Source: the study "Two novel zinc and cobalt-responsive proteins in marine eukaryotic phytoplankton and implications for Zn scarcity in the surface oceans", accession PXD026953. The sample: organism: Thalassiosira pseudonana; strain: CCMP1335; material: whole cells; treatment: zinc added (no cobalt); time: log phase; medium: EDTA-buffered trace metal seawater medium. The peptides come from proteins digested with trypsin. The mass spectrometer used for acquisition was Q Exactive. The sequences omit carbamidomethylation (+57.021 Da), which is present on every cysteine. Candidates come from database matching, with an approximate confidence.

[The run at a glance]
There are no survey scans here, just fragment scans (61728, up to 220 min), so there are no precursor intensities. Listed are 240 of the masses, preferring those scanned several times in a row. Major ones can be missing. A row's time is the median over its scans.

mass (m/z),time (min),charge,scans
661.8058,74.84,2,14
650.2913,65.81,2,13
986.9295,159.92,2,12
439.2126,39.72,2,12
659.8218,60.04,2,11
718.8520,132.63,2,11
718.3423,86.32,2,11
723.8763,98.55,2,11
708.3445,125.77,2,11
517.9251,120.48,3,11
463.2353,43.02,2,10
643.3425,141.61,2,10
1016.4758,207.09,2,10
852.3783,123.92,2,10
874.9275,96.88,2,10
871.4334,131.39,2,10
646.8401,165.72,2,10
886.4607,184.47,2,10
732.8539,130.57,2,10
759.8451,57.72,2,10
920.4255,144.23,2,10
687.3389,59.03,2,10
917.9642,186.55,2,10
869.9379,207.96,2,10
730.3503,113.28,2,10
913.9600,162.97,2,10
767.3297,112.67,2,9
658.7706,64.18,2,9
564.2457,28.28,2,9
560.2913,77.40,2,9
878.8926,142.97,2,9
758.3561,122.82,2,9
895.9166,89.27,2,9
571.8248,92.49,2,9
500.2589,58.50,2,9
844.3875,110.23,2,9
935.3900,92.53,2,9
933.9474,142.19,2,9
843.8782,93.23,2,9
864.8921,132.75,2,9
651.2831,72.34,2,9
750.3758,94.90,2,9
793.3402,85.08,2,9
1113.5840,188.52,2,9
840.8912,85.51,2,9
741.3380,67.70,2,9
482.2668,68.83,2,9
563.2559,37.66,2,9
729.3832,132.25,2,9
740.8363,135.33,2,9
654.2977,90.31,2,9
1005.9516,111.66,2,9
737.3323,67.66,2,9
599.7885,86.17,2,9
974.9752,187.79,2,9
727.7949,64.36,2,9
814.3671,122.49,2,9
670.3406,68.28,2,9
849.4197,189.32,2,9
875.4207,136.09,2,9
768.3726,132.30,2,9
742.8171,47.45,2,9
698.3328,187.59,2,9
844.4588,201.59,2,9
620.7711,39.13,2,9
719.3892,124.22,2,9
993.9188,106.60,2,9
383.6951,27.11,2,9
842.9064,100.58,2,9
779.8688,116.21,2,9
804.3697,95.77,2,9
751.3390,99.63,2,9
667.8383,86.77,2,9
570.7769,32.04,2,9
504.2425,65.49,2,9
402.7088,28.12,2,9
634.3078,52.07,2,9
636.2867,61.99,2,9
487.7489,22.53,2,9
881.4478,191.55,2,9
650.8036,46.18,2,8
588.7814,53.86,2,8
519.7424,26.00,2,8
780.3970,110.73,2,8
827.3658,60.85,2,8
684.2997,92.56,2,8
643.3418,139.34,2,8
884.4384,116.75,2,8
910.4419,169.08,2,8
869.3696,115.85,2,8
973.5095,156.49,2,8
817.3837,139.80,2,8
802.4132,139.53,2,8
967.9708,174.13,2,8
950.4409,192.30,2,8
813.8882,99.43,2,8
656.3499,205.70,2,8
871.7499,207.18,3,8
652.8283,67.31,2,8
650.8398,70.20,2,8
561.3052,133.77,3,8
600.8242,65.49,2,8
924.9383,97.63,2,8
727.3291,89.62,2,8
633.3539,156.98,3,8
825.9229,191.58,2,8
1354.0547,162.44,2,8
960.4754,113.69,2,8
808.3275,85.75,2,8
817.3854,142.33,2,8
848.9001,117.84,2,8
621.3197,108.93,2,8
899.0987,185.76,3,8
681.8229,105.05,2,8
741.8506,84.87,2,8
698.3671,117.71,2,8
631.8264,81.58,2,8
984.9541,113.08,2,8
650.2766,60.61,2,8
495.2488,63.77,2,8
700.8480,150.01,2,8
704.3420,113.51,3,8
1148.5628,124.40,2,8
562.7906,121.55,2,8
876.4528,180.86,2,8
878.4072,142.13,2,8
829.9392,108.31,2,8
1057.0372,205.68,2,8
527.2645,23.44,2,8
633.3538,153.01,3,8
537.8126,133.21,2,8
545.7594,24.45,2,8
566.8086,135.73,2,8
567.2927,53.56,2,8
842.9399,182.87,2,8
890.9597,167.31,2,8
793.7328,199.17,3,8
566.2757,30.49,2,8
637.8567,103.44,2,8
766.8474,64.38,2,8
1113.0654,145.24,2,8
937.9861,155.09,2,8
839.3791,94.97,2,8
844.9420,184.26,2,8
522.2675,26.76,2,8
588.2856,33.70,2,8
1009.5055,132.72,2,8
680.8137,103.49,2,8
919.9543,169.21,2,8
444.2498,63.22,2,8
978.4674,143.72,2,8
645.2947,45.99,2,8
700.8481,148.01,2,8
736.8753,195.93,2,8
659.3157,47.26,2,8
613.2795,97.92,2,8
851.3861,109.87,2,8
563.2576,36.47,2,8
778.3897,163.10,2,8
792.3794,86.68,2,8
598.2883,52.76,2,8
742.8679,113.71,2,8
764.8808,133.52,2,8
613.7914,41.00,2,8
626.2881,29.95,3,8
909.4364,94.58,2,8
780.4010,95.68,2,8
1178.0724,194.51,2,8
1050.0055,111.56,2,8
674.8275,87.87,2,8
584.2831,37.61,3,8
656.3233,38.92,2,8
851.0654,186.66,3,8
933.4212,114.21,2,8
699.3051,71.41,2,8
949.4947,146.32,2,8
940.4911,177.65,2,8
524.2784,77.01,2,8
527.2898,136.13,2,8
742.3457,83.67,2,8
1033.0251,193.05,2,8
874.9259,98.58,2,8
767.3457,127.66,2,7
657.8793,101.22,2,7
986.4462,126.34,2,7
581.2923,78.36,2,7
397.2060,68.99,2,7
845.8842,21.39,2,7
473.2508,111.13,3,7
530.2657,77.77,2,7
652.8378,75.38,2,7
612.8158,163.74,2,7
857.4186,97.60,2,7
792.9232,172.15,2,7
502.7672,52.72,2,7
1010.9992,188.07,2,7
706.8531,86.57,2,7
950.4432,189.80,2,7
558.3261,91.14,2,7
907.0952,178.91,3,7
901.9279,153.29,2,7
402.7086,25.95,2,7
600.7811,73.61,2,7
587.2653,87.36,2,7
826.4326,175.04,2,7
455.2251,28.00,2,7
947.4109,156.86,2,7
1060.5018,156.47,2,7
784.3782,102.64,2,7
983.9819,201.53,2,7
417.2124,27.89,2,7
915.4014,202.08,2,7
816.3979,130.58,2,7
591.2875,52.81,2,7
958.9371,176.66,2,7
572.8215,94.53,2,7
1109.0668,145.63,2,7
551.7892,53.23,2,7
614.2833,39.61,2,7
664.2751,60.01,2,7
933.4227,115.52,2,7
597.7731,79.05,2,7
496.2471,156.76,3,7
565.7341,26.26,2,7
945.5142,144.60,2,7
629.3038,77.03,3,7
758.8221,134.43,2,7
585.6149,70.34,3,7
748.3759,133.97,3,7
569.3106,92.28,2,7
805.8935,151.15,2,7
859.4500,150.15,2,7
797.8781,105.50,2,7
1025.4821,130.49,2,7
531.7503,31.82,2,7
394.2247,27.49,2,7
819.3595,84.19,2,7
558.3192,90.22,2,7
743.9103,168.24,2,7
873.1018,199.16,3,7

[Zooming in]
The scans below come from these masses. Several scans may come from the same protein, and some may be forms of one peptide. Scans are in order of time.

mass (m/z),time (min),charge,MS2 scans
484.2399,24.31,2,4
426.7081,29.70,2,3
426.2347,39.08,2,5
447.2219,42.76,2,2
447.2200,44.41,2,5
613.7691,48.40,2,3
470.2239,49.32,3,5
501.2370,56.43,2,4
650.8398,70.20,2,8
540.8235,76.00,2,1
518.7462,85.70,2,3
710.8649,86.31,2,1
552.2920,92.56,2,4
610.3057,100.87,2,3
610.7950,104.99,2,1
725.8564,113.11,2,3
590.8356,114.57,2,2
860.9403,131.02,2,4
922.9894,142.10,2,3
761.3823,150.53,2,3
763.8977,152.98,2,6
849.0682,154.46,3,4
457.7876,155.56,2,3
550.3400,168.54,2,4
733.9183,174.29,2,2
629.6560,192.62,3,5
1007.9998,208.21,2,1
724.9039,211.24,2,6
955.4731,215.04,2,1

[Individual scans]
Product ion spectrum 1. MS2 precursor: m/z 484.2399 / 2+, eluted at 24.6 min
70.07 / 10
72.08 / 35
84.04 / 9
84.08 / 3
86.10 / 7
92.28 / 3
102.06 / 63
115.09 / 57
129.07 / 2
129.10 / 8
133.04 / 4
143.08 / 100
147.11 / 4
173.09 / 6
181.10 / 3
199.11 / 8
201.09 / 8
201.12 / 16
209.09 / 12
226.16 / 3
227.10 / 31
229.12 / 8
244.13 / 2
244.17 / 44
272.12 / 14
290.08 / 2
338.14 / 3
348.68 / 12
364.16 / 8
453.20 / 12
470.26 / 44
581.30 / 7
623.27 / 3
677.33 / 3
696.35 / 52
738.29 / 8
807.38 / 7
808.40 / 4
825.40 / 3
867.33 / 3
Peak annotations:
147.11: y1 +K
244.17: y2 +P
470.26: y4 +PE
696.35: y6 +PE
348.68: y6^2
825.40: y7 +E
143.08: b2 +AA
272.12: b3 +E
129.10: y1-H2O
226.16: y2-H2O
581.30: y5-H2O
807.38: y7-H2O
115.09: a2
244.13: a3
173.09: int AE-CO
199.11: int EP-CO
201.09: int AE
209.09: int EP-H2O
227.10: int EP
453.20: int EPEP
70.07: immonium P
84.04: immonium E-H2O
84.08: immonium K-NH3
102.06: immonium E
Proposed peptide: AAEPEPEPK [confident]
Protein: Uncharacterized protein (THAPSDRAFT_4888, B8C0K9, Thalassiosira pseudonana)
Likely interfering peptide: VEDCVGCK (2+, m/z 483.70): b2 229.12, y3 364.16, y5 623.27, y6 738.29, y7 867.33

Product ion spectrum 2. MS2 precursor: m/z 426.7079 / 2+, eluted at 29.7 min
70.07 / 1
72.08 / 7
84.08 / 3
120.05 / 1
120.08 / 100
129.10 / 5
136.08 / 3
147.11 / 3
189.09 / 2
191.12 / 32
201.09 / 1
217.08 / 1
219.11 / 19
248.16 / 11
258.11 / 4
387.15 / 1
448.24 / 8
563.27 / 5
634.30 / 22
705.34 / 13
Peak annotations:
147.11: y1 +K
248.16: y2 +T
448.24: y4 +AE
563.27: y5 +D
634.30: y6 +A
705.34: y7 +A
219.11: b2 +FA
129.10: y1-H2O
191.12: a2
201.09: int AE
258.11: int AAD
387.15: int ADAE
84.08: immonium K-NH3
120.08: immonium F
Proposed peptide: FAADAETK [confident]
Protein: Phosphoglycerate kinase (THAPS_270304, B5YN92, Thalassiosira pseudonana)

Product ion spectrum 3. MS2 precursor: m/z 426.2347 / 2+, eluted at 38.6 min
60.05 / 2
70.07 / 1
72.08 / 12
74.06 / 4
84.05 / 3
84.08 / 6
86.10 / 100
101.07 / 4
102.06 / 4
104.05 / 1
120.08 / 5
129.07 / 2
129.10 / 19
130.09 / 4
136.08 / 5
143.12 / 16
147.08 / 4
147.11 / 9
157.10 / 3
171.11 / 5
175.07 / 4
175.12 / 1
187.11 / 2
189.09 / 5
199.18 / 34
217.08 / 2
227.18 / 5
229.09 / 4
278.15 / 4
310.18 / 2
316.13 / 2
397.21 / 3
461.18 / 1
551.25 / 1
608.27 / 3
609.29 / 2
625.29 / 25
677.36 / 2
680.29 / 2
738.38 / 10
Peak annotations:
147.11: y1 +K
310.18: y2 +Y
397.21: y3 +S
625.29: y5 +NN
738.38: y6 +I
227.18: b2 +LI
129.10: y1-H2O
130.09: y1-NH3
608.27: y5-NH3
199.18: a2
229.09: int NN
316.13: int NNS
60.05: immonium S
84.08: immonium K-NH3
86.10: immonium L/I
136.08: immonium Y
Proposed peptide: LINNSYK [leaning]
Protein: ATPase subunit 8 (atp8, Q3S296, Thalassiosira pseudonana), if the peptide is right

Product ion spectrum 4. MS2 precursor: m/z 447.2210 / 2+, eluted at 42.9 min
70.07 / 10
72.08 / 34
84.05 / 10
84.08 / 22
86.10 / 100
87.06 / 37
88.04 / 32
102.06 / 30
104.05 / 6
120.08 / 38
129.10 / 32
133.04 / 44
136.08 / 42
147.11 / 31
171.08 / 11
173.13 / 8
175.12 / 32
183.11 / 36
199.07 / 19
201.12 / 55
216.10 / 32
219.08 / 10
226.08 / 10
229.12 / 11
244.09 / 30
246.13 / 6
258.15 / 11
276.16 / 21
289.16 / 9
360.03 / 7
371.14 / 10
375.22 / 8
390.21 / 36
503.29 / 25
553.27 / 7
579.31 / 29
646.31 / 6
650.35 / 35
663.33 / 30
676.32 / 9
Peak annotations:
147.11: y1 +K
276.16: y2 +E
375.22: y3 +V
579.31: y5 +GF
650.35: y6 +A
244.09: b2 +NE
129.10: y1-H2O
258.15: y2-H2O
226.08: b2-H2O
87.06: a1
216.10: a2
72.08: immonium V
84.05: immonium E-H2O
84.08: immonium K-NH3
102.06: immonium E
120.08: immonium F
Proposed peptide: NEAGFVEK [confident]
Protein: Phosphoglycerate kinase (THAPS_270304, B5YN92, Thalassiosira pseudonana)

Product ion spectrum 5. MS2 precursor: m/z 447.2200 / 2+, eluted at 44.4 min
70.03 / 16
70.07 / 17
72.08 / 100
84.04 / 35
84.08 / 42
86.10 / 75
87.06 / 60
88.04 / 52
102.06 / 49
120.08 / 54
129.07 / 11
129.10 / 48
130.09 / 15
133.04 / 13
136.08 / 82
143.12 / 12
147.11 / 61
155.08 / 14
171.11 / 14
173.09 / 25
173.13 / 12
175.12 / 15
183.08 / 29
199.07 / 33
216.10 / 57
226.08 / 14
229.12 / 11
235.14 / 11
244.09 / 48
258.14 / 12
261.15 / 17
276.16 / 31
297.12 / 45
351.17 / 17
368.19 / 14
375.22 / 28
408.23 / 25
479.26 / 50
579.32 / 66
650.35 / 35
The same precursor as scan 4, but 2 min later. The peaks in common include scan 4's b2, y1, y2, y3, y5 and y6.
Peak annotations:
147.11: y1 +K
276.16: y2 +E
375.22: y3 +V
579.32: y5 +GF
650.35: y6 +A
244.09: b2 +NE
129.10: y1-H2O
130.09: y1-NH3
258.14: y2-H2O
226.08: b2-H2O
297.12: b3-H2O
87.06: a1
216.10: a2
129.07: int AG
229.12: int VE
72.08: immonium V
84.04: immonium E-H2O
84.08: immonium K-NH3
102.06: immonium E
120.08: immonium F
Proposed peptide: NEAGFVEK [confident]
Protein: Phosphoglycerate kinase (THAPS_270304, B5YN92, Thalassiosira pseudonana)

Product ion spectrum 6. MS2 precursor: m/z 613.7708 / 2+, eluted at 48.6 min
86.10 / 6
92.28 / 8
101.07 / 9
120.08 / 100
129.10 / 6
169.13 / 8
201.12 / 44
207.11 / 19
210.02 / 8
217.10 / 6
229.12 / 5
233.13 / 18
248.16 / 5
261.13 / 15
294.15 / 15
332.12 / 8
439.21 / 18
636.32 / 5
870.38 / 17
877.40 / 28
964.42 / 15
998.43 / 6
Peak annotations: no assignments
Proposed peptide: unidentified

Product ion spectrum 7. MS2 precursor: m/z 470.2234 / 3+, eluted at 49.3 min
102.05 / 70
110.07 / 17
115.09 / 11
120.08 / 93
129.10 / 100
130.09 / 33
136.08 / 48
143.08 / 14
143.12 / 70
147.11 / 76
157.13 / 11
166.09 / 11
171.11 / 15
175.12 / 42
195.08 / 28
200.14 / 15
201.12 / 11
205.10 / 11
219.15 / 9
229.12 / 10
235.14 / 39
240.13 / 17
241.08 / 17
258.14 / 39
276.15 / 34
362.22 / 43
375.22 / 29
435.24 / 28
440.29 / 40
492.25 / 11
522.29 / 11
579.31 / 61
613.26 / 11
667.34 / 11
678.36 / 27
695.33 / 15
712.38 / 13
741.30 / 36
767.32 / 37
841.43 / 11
Compared with scan 4, this peptide measures about 515.22 Da heavier. Shared peaks include scan 4's y1, y2, y3 and y5.
Peak annotations:
147.11: y1 +K
276.15: y2 +E
375.22: y3 +V
522.29: y4 +F
579.31: y5 +G
129.10: y1-H2O
130.09: y1-NH3
258.14: y2-H2O
241.08: b2-H2O
741.30: b6-H2O
102.05: a1
201.12: int VE-CO
205.10: int GF
229.12: int VE
120.08: immonium F
Proposed peptide: EEEKNEAGFVEK [fairly confident]
Protein: Phosphoglycerate kinase (THAPS_270304, B5YN92, Thalassiosira pseudonana)

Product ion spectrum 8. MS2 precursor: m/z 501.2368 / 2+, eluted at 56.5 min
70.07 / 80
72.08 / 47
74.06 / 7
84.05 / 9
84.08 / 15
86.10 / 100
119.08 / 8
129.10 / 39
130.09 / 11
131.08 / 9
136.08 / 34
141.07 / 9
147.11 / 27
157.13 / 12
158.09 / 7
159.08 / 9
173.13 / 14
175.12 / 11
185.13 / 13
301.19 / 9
Peak annotations: no assignments
Proposed peptide: not identified

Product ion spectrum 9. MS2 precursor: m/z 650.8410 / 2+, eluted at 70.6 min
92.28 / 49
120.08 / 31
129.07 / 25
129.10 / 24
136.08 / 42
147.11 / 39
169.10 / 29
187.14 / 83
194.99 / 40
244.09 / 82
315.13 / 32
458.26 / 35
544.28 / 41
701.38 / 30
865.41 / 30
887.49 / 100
Peak annotations:
147.11: y1 +K
458.26: y4 +PDV
701.38: y7 +TAA
887.49: y9 +SV
129.07: b2 +AG
244.09: b3 +D
315.13: b4 +A
129.10: y1-H2O
169.10: int AP
Proposed peptide: AGDAVSVTAAPDVK [confident]
Protein: Cell division cycle protein 48 (cdc48-2, B8C2N8, Thalassiosira pseudonana)

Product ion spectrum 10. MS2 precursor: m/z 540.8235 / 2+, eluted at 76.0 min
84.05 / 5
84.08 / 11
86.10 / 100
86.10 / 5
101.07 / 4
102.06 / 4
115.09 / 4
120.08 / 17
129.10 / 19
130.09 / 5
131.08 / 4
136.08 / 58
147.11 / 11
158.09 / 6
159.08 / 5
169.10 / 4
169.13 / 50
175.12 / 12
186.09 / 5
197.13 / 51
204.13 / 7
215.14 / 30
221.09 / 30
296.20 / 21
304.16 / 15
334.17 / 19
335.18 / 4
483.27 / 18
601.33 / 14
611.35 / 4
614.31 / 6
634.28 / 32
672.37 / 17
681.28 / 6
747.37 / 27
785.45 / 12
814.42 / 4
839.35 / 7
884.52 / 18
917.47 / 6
Peak annotations:
147.11: y1 +K
204.13: y2 +G
601.33: y7
672.37: y8 +A
785.45: y9 +I
884.52: y10 +V
197.13: b2 +PV
296.20: b3 +V
129.10: y1-H2O
130.09: y1-NH3
169.13: a2
84.08: immonium K-NH3
86.10: immonium L/I
Proposed peptide: PVVIAGPSGVGK [confident]
Protein: guanylate kinase (THAPSDRAFT_3448, B8BXT9, Thalassiosira pseudonana)

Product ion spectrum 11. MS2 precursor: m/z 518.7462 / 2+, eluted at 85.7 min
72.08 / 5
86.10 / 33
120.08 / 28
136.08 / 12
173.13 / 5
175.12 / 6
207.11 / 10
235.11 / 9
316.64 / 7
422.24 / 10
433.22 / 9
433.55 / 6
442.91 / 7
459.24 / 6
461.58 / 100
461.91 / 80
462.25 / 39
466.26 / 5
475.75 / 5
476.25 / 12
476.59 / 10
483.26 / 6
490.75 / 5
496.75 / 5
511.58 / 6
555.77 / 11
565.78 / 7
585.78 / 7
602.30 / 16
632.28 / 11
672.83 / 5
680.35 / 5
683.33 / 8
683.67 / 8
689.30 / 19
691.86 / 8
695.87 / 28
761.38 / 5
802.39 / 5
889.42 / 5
Peak annotations:
175.12: y1 +R
632.28: y5
316.64: y5^2
689.30: y6 +G
802.39: y7 +L
889.42: y8 +S
235.11: b2 +FS
207.11: a2
86.10: immonium L/I
120.08: immonium F
Proposed peptide: FSLGPCAER [confident]
Protein: Phosphoglycerate kinase (THAPS_270304, B5YN92, Thalassiosira pseudonana)

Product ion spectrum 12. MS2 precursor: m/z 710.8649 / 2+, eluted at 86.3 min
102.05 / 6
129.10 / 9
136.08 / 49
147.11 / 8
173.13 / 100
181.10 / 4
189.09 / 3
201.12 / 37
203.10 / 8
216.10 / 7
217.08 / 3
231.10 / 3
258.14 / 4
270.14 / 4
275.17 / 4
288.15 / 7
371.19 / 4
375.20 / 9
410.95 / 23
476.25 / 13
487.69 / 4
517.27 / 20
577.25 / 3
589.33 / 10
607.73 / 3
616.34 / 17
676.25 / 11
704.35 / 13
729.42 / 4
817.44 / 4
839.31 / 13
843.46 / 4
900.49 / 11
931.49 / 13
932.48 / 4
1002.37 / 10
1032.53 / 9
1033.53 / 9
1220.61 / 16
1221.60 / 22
Peak annotations:
147.11: y1 +K
375.20: y3 +NN
476.25: y4 +T
589.33: y5 +L
704.35: y6 +D
817.44: y7 +L
931.49: y8 +N
1032.53: y9 +T
1220.61: y11 +ST
201.12: b2 +SI
288.15: b3 +S
129.10: y1-H2O
270.14: b3-H2O
371.19: b4-H2O
173.13: a2
189.09: int ST
203.10: int TT
216.10: int TN
1033.53: y9 13C
Proposed peptide: SISTTNLDLTNNK [confident]
Protein: ATPase subunit 8 (atp8, Q3S296, Thalassiosira pseudonana)
Likely interfering peptide: YCSHGAYYTEGNLVNQQK (3+, m/z 711.32): y2 275.17, y4 517.27, y5 616.34, b6 676.25, b7 839.31, y7 843.46, y8 900.49, b8 1002.37

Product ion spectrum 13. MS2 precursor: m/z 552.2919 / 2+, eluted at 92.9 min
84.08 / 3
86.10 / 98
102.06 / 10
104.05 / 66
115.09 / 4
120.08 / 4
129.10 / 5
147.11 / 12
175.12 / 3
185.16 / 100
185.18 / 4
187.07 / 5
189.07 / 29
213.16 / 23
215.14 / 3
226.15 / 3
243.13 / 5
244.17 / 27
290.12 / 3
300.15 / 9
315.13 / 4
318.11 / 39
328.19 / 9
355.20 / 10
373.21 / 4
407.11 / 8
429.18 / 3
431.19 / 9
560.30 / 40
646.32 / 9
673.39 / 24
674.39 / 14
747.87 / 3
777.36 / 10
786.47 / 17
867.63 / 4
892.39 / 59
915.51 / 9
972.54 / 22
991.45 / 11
Peak annotations:
147.11: y1 +K
560.30: y5
673.39: y6 +L
786.47: y7 +L
915.51: y8 +E
972.54: y9 +G
189.07: b2 +MG
318.11: b3 +E
431.19: b4 +L
129.10: y1-H2O
290.12: a3
187.07: int GE
215.14: int EL-CO
243.13: int EL
300.15: int GEL
315.13: int GQE
84.08: immonium K-NH3
86.10: immonium L/I
102.06: immonium E
104.05: immonium M
Proposed peptide: MGELLGQEVK [confident]
Protein: Phosphoglycerate kinase (THAPS_270304, B5YN92, Thalassiosira pseudonana)

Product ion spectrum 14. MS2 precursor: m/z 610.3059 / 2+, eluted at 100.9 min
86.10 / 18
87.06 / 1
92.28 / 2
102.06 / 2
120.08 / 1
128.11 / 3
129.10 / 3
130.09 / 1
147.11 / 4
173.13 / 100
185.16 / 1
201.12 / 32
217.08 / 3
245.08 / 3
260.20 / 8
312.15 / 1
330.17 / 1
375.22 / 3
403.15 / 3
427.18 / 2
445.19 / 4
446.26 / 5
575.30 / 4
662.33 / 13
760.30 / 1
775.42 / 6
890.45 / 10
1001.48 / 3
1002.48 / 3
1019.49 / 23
Peak annotations:
147.11: y1 +K
260.20: y2 +L
375.22: y3 +D
446.26: y4 +A
575.30: y5 +E
662.33: y6 +S
775.42: y7 +L
890.45: y8 +D
1019.49: y9 +E
201.12: b2 +SI
330.17: b3 +E
445.19: b4 +D
129.10: y1-H2O
130.09: y1-NH3
1001.48: y9-H2O
312.15: b3-H2O
427.18: b4-H2O
173.13: a2
217.08: int SE
245.08: int ED
403.15: int SEAD
86.10: immonium L/I
102.06: immonium E
1002.48: y9-H2O 13C
Proposed peptide: SIEDLSEADLK [confident]
Protein: Phosphoglycerate kinase (THAPS_270304, B5YN92, Thalassiosira pseudonana)

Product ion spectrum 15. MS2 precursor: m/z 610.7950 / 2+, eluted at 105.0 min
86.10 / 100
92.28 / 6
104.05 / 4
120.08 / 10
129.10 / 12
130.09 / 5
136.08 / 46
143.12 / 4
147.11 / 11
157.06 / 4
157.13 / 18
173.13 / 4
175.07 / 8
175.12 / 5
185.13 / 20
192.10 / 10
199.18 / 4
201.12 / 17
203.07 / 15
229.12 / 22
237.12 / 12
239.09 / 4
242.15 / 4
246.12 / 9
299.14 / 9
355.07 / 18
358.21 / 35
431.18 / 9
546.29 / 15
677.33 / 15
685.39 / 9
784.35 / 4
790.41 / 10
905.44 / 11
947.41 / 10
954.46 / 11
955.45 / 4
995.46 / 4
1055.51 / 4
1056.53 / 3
Peak annotations:
147.11: y1 +K
546.29: y5
677.33: y6 +M
790.41: y7 +L
905.44: y8 +D
203.07: b2 +SD
431.18: b4 +LD
129.10: y1-H2O
130.09: y1-NH3
175.07: a2
86.10: immonium L/I
104.05: immonium M
Proposed peptide: SDLDLMGNEVK [confident]
Protein: Mg-protoporphyrin IX chelatase (chlI, A0T0S0, Thalassiosira pseudonana)

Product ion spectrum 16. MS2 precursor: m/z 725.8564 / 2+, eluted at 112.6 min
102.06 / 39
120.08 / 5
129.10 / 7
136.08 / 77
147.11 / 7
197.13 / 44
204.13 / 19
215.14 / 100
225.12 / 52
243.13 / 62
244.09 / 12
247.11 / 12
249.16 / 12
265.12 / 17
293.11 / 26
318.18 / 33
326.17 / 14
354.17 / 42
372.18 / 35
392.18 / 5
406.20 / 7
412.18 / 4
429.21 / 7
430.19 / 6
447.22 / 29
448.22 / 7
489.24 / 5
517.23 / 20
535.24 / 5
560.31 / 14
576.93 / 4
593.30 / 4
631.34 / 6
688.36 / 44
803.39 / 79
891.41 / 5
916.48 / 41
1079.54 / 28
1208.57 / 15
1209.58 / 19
Peak annotations:
147.11: y1 +K
204.13: y2 +G
318.18: y3 +N
447.22: y4 +E
560.31: y5 +I
631.34: y6 +A
688.36: y7 +G
803.39: y8 +D
916.48: y9 +L
1079.54: y10 +Y
1208.57: y11 +E
243.13: b2 +EL
372.18: b3 +E
535.24: b4 +Y
891.41: b8
129.10: y1-H2O
429.21: y4-H2O
430.19: y4-NH3
225.12: b2-H2O
354.17: b3-H2O
517.23: b4-H2O
102.06: a1
215.14: a2
244.09: int EN
265.12: int EY-CO
293.11: int EY
392.18: int YLD
406.20: int LEY
136.08: immonium Y
1209.58: y11 13C
Proposed peptide: ELEYLDGAIENGK [confident]
Protein: Phosphoglycerate kinase (THAPS_270304, B5YN92, Thalassiosira pseudonana)

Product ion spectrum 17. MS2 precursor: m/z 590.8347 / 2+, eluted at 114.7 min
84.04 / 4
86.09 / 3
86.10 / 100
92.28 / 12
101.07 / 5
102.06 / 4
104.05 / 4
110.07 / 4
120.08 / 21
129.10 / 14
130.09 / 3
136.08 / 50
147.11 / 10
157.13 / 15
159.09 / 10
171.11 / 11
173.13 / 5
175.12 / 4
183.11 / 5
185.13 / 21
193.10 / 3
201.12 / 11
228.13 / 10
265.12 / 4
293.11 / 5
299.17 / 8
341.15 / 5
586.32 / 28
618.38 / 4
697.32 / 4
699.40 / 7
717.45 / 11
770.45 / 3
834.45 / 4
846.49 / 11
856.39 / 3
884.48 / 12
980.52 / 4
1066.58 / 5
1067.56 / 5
Peak annotations: no assignments
Proposed peptide: none found

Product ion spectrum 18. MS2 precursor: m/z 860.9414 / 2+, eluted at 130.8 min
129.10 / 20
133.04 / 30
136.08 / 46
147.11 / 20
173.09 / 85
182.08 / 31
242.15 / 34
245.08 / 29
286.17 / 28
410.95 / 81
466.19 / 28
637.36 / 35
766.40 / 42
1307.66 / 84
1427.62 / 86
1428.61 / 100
Peak annotations:
147.11: y1 +K
637.36: y5
766.40: y6 +E
1307.66: y11
173.09: b2 +TA
286.17: b3 +I
129.10: y1-H2O
Proposed peptide: TAIQNDQALETEFIK [fairly confident]
Protein: Mg-protoporphyrin IX chelatase (chlI, A0T0S0, Thalassiosira pseudonana)

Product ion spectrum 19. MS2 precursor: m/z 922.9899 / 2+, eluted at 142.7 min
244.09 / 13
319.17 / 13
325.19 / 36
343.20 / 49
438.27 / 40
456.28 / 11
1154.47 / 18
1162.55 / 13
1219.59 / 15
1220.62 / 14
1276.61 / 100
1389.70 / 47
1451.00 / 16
Peak annotations:
319.17: y3 +SGR
1219.59: y13
1276.61: y14 +G
1389.70: y15 +I
343.20: b4
456.28: b5 +I
325.19: b4-H2O
438.27: b5-H2O
Proposed peptide: GAITIIGGGDSVAATELSGR [fairly confident]
Protein: Phosphoglycerate kinase (THAPS_270304, B5YN92, Thalassiosira pseudonana)

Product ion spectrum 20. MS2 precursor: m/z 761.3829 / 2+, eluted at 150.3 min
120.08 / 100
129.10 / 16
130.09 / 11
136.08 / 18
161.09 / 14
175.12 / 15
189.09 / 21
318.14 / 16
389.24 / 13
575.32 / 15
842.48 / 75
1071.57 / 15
Peak annotations:
389.24: y3 +LEK
575.32: y4 +W
842.48: y7 +PAV
1071.57: y9 +QT
189.09: b2 +TS
129.10: y1-H2O
130.09: y1-NH3
318.14: b3-H2O
161.09: a2
120.08: immonium F
Proposed peptide: TSFDQTPAVWLEK [fairly confident]
Protein: Mg-protoporphyrin IX chelatase (chlI, A0T0S0, Thalassiosira pseudonana)

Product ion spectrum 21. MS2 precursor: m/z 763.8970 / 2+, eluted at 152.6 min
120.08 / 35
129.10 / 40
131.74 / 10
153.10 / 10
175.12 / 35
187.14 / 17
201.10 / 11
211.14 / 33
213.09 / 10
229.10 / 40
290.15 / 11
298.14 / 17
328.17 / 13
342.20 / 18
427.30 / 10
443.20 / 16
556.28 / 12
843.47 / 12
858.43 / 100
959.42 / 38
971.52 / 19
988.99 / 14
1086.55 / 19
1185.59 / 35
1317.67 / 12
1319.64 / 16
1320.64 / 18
Peak annotations:
175.12: y1 +R
290.15: y2 +D
858.43: y8
971.52: y9 +L
1086.55: y10 +D
211.14: b2 +IP
556.28: b5 +MVD
201.10: int PM-CO
229.10: int PM
328.17: int PMV
443.20: int PMVD
Proposed peptide: IPMVDLPLGATEDR [confident]
Protein: Mg-protoporphyrin IX chelatase (chlI, A0T0S0, Thalassiosira pseudonana)

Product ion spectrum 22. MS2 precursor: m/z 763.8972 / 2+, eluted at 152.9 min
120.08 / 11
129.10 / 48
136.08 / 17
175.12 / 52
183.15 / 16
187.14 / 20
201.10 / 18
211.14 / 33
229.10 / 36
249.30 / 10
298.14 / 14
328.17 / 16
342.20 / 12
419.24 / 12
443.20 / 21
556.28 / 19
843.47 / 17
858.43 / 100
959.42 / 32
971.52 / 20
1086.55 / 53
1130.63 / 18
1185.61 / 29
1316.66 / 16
Same precursor as scan 21 and at about the same time. The peaks in common include that scan's b2, b5, y1, y8, y9 and y10.
Peak annotations:
175.12: y1 +R
858.43: y8
971.52: y9 +L
1086.55: y10 +D
1185.61: y11 +V
1316.66: y12 +M
211.14: b2 +IP
556.28: b5 +MVD
183.15: a2
201.10: int PM-CO
229.10: int PM
328.17: int PMV
443.20: int PMVD
Proposed peptide: IPMVDLPLGATEDR [fairly confident]
Protein: Mg-protoporphyrin IX chelatase (chlI, A0T0S0, Thalassiosira pseudonana)

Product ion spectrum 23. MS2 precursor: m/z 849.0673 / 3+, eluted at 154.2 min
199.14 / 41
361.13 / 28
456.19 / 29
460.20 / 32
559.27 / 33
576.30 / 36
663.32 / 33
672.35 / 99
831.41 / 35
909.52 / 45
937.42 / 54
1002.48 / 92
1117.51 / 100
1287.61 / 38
Peak annotations:
576.30: y5
663.32: y6 +S
831.41: y8 +PA
1002.48: y10 +NG
1117.51: y11 +D
1287.61: y13 +GL
937.42: y18^2
199.14: b2 +VV
559.27: b6
672.35: b7 +I
361.13: int SSDA
456.19: int PDGW
Proposed peptide: VVSSDAIPDGWMGLDNGPASTAEQK [fairly confident]
Protein: Phosphoglycerate kinase (THAPS_270304, B5YN92, Thalassiosira pseudonana)

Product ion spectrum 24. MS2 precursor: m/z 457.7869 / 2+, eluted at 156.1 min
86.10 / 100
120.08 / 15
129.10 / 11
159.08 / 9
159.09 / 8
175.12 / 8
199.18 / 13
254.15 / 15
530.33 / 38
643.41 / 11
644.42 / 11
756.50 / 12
Peak annotations:
175.12: y1 +R
530.33: y4 +ELL
643.41: y5 +I
756.50: y6 +L
159.08: b2 +GT
254.15: b3-H2O
86.10: immonium L/I
Proposed peptide: GTLIELLR [confident]
Protein: guanylate kinase (THAPSDRAFT_3448, B8BXT9, Thalassiosira pseudonana)

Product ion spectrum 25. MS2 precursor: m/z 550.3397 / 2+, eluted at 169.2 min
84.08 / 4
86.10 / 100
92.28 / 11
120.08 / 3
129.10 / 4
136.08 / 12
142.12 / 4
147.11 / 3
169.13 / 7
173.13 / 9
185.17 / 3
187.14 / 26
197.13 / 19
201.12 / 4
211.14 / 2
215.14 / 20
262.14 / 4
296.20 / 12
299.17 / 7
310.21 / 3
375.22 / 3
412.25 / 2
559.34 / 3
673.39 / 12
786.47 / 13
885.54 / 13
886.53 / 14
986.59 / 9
Peak annotations:
147.11: y1 +K
262.14: y2 +D
375.22: y3 +L
559.34: y5 +AL
673.39: y6 +N
786.47: y7 +L
885.54: y8 +V
986.59: y9 +T
215.14: b2 +IT
129.10: y1-H2O
197.13: b2-H2O
296.20: b3-H2O
187.14: a2
173.13: int TV-CO
201.12: int TV
299.17: int LNA
412.25: int LNAL
84.08: immonium K-NH3
86.10: immonium L/I
Proposed peptide: ITVLNALLDK [confident]
Protein: Phosphoglycerate kinase (THAPS_270304, B5YN92, Thalassiosira pseudonana)

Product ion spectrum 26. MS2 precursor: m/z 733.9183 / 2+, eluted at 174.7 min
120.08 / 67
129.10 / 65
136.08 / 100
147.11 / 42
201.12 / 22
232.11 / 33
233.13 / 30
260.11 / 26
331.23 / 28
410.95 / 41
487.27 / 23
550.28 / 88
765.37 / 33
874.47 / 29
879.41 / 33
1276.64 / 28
Peak annotations: no assignments
Proposed peptide: no peptide assigned

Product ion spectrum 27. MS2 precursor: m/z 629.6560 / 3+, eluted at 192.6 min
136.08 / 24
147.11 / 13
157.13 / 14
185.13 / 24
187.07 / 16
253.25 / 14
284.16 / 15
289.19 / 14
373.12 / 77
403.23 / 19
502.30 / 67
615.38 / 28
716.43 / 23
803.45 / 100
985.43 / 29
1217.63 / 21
Peak annotations:
147.11: y1 +K
289.19: y3 +AA
403.23: y4 +N
502.30: y5 +V
615.38: y6 +L
716.43: y7 +T
803.45: y8 +S
1217.63: y12
185.13: b2 +LA
985.43: b9
157.13: a2
187.07: int GE
373.12: int PDC
Proposed peptide: LAPDCIGEEVSTLVNAAK [confident]
Protein: Phosphoglycerate kinase (THAPS_270304, B5YN92, Thalassiosira pseudonana)

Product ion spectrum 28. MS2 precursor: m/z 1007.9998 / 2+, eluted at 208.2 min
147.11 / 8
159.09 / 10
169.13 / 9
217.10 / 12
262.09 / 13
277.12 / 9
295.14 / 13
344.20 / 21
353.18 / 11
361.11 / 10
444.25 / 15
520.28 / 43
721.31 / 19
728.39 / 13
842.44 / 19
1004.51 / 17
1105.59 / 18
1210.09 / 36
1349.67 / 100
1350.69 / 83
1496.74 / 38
Peak annotations:
147.11: y1 +K
721.31: y6
1004.51: y9 +AIV
1349.67: y12 +PFT
1496.74: y13 +F
1350.69: b13
217.10: b2-H2O
344.20: int PVF
Proposed peptide: FSSPVFPFTAIVGQEEMK with an M+1 precursor [fairly confident]
Protein: Mg-protoporphyrin IX chelatase (chlI, A0T0S0, Thalassiosira pseudonana)

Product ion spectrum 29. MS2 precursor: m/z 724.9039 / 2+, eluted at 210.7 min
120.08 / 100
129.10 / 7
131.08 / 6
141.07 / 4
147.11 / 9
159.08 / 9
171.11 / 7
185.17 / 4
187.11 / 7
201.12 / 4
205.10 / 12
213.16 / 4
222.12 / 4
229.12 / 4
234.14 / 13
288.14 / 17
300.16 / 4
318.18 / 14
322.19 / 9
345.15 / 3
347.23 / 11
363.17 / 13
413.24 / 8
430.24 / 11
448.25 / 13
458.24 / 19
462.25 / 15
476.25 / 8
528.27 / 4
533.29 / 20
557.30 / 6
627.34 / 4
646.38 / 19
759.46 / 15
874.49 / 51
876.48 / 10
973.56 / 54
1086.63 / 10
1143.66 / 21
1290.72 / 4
Peak annotations:
147.11: y1 +K
234.14: y2 +S
347.23: y3 +L
462.25: y4 +D
533.29: y5 +A
646.38: y6 +L
759.46: y7 +I
874.49: y8 +D
973.56: y9 +V
1086.63: y10 +L
1143.66: y11 +G
1290.72: y12 +F
159.08: b2 +GT
363.17: b4 +FG
476.25: b5 +L
129.10: y1-H2O
141.07: b2-H2O
288.14: b3-H2O
345.15: b4-H2O
458.24: b5-H2O
557.30: b6-H2O
131.08: a2
448.25: a5
171.11: int GL
185.17: int LV-CO
201.12: int LS
205.10: int FG
213.16: int LV
229.12: int DI
318.18: int FGL
413.24: int DILA
120.08: immonium F
Proposed peptide: GTFGLVDILADLSK [confident]
Protein: Phosphoglycerate kinase (THAPS_270304, B5YN92, Thalassiosira pseudonana)

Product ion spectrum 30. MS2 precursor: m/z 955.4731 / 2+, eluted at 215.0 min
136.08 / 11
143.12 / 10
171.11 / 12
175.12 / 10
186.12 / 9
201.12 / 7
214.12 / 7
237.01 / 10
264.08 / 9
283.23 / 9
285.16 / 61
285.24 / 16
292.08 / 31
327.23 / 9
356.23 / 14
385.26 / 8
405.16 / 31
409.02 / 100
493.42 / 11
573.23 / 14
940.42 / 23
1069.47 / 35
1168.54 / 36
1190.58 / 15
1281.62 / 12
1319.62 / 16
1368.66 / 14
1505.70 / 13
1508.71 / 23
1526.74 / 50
Peak annotations:
940.42: y8
1069.47: y9 +E
1168.54: y10 +V
1281.62: y11 +L
1368.66: y12 +S
1526.74: y14 +GT
171.11: b2 +GL
285.16: b3 +N
201.12: y2-NH3
1508.71: y14-H2O
143.12: a2
186.12: int NV-CO
214.12: int NV
136.08: immonium Y
Proposed peptide: GLNVGTSLVEDDYVETAK [fairly confident]
Protein: Phosphoglycerate kinase (THAPS_270304, B5YN92, Thalassiosira pseudonana)

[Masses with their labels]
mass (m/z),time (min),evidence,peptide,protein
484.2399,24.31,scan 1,AAEPEPEPK,Uncharacterized protein (B8C0K9)
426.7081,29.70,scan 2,FAADAETK,Phosphoglycerate kinase (B5YN92)
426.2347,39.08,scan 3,LINNSYK (uncertain),"atp8, if the peptide is right"
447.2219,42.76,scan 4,NEAGFVEK,Phosphoglycerate kinase (B5YN92)
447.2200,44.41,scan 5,NEAGFVEK,Phosphoglycerate kinase (B5YN92)
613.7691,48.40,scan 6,not assigned,-
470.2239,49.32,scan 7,EEEKNEAGFVEK,Phosphoglycerate kinase (B5YN92)
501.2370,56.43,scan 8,not assigned,-
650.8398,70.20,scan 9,AGDAVSVTAAPDVK,cdc48-2
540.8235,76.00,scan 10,PVVIAGPSGVGK,guanylate kinase (B8BXT9)
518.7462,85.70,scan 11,FSLGPCAER,Phosphoglycerate kinase (B5YN92)
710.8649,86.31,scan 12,SISTTNLDLTNNK,atp8
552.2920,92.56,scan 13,MGELLGQEVK,Phosphoglycerate kinase (B5YN92)
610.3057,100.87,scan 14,SIEDLSEADLK,Phosphoglycerate kinase (B5YN92)
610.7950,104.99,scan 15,SDLDLMGNEVK,chlI
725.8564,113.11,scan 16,ELEYLDGAIENGK,Phosphoglycerate kinase (B5YN92)
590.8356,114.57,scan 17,not assigned,-
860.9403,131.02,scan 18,TAIQNDQALETEFIK,chlI
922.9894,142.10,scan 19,GAITIIGGGDSVAATELSGR,Phosphoglycerate kinase (B5YN92)
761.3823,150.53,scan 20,TSFDQTPAVWLEK,chlI
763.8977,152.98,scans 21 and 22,IPMVDLPLGATEDR,chlI
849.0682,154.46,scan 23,VVSSDAIPDGWMGLDNGPASTAEQK,Phosphoglycerate kinase (B5YN92)
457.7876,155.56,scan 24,GTLIELLR,guanylate kinase (B8BXT9)
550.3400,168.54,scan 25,ITVLNALLDK,Phosphoglycerate kinase (B5YN92)
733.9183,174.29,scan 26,not assigned,-
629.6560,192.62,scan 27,LAPDCIGEEVSTLVNAAK,Phosphoglycerate kinase (B5YN92)
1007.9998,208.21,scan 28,FSSPVFPFTAIVGQEEMK with an M+1 precursor,chlI
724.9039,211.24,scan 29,GTFGLVDILADLSK,Phosphoglycerate kinase (B5YN92)
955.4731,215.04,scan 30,GLNVGTSLVEDDYVETAK,Phosphoglycerate kinase (B5YN92)

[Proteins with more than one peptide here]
- Scans 2, 4, 5, 7, 11, 13, 14, 16, 19, 23, 25, 27, 29 and 30: 13 peptides of Phosphoglycerate kinase (THAPS_270304, B5YN92, Thalassiosira pseudonana). These scans cover residues 45-55, 114-150, 165-176, 218-230, 246-255, 274-291, 316-348, 374-387 and 390-409 of its 441 residues.
- Scans 10 and 24: 2 peptides of guanylate kinase (THAPSDRAFT_3448, B8BXT9, Thalassiosira pseudonana). These scans cover residues 56-75 of its 243 residues.
- Scans 15, 18, 20, 21, 22 and 28: 5 peptides of Mg-protoporphyrin IX chelatase (chlI, A0T0S0, Thalassiosira pseudonana). These scans cover residues 9-26, 78-117 and 232-244 of its 353 residues.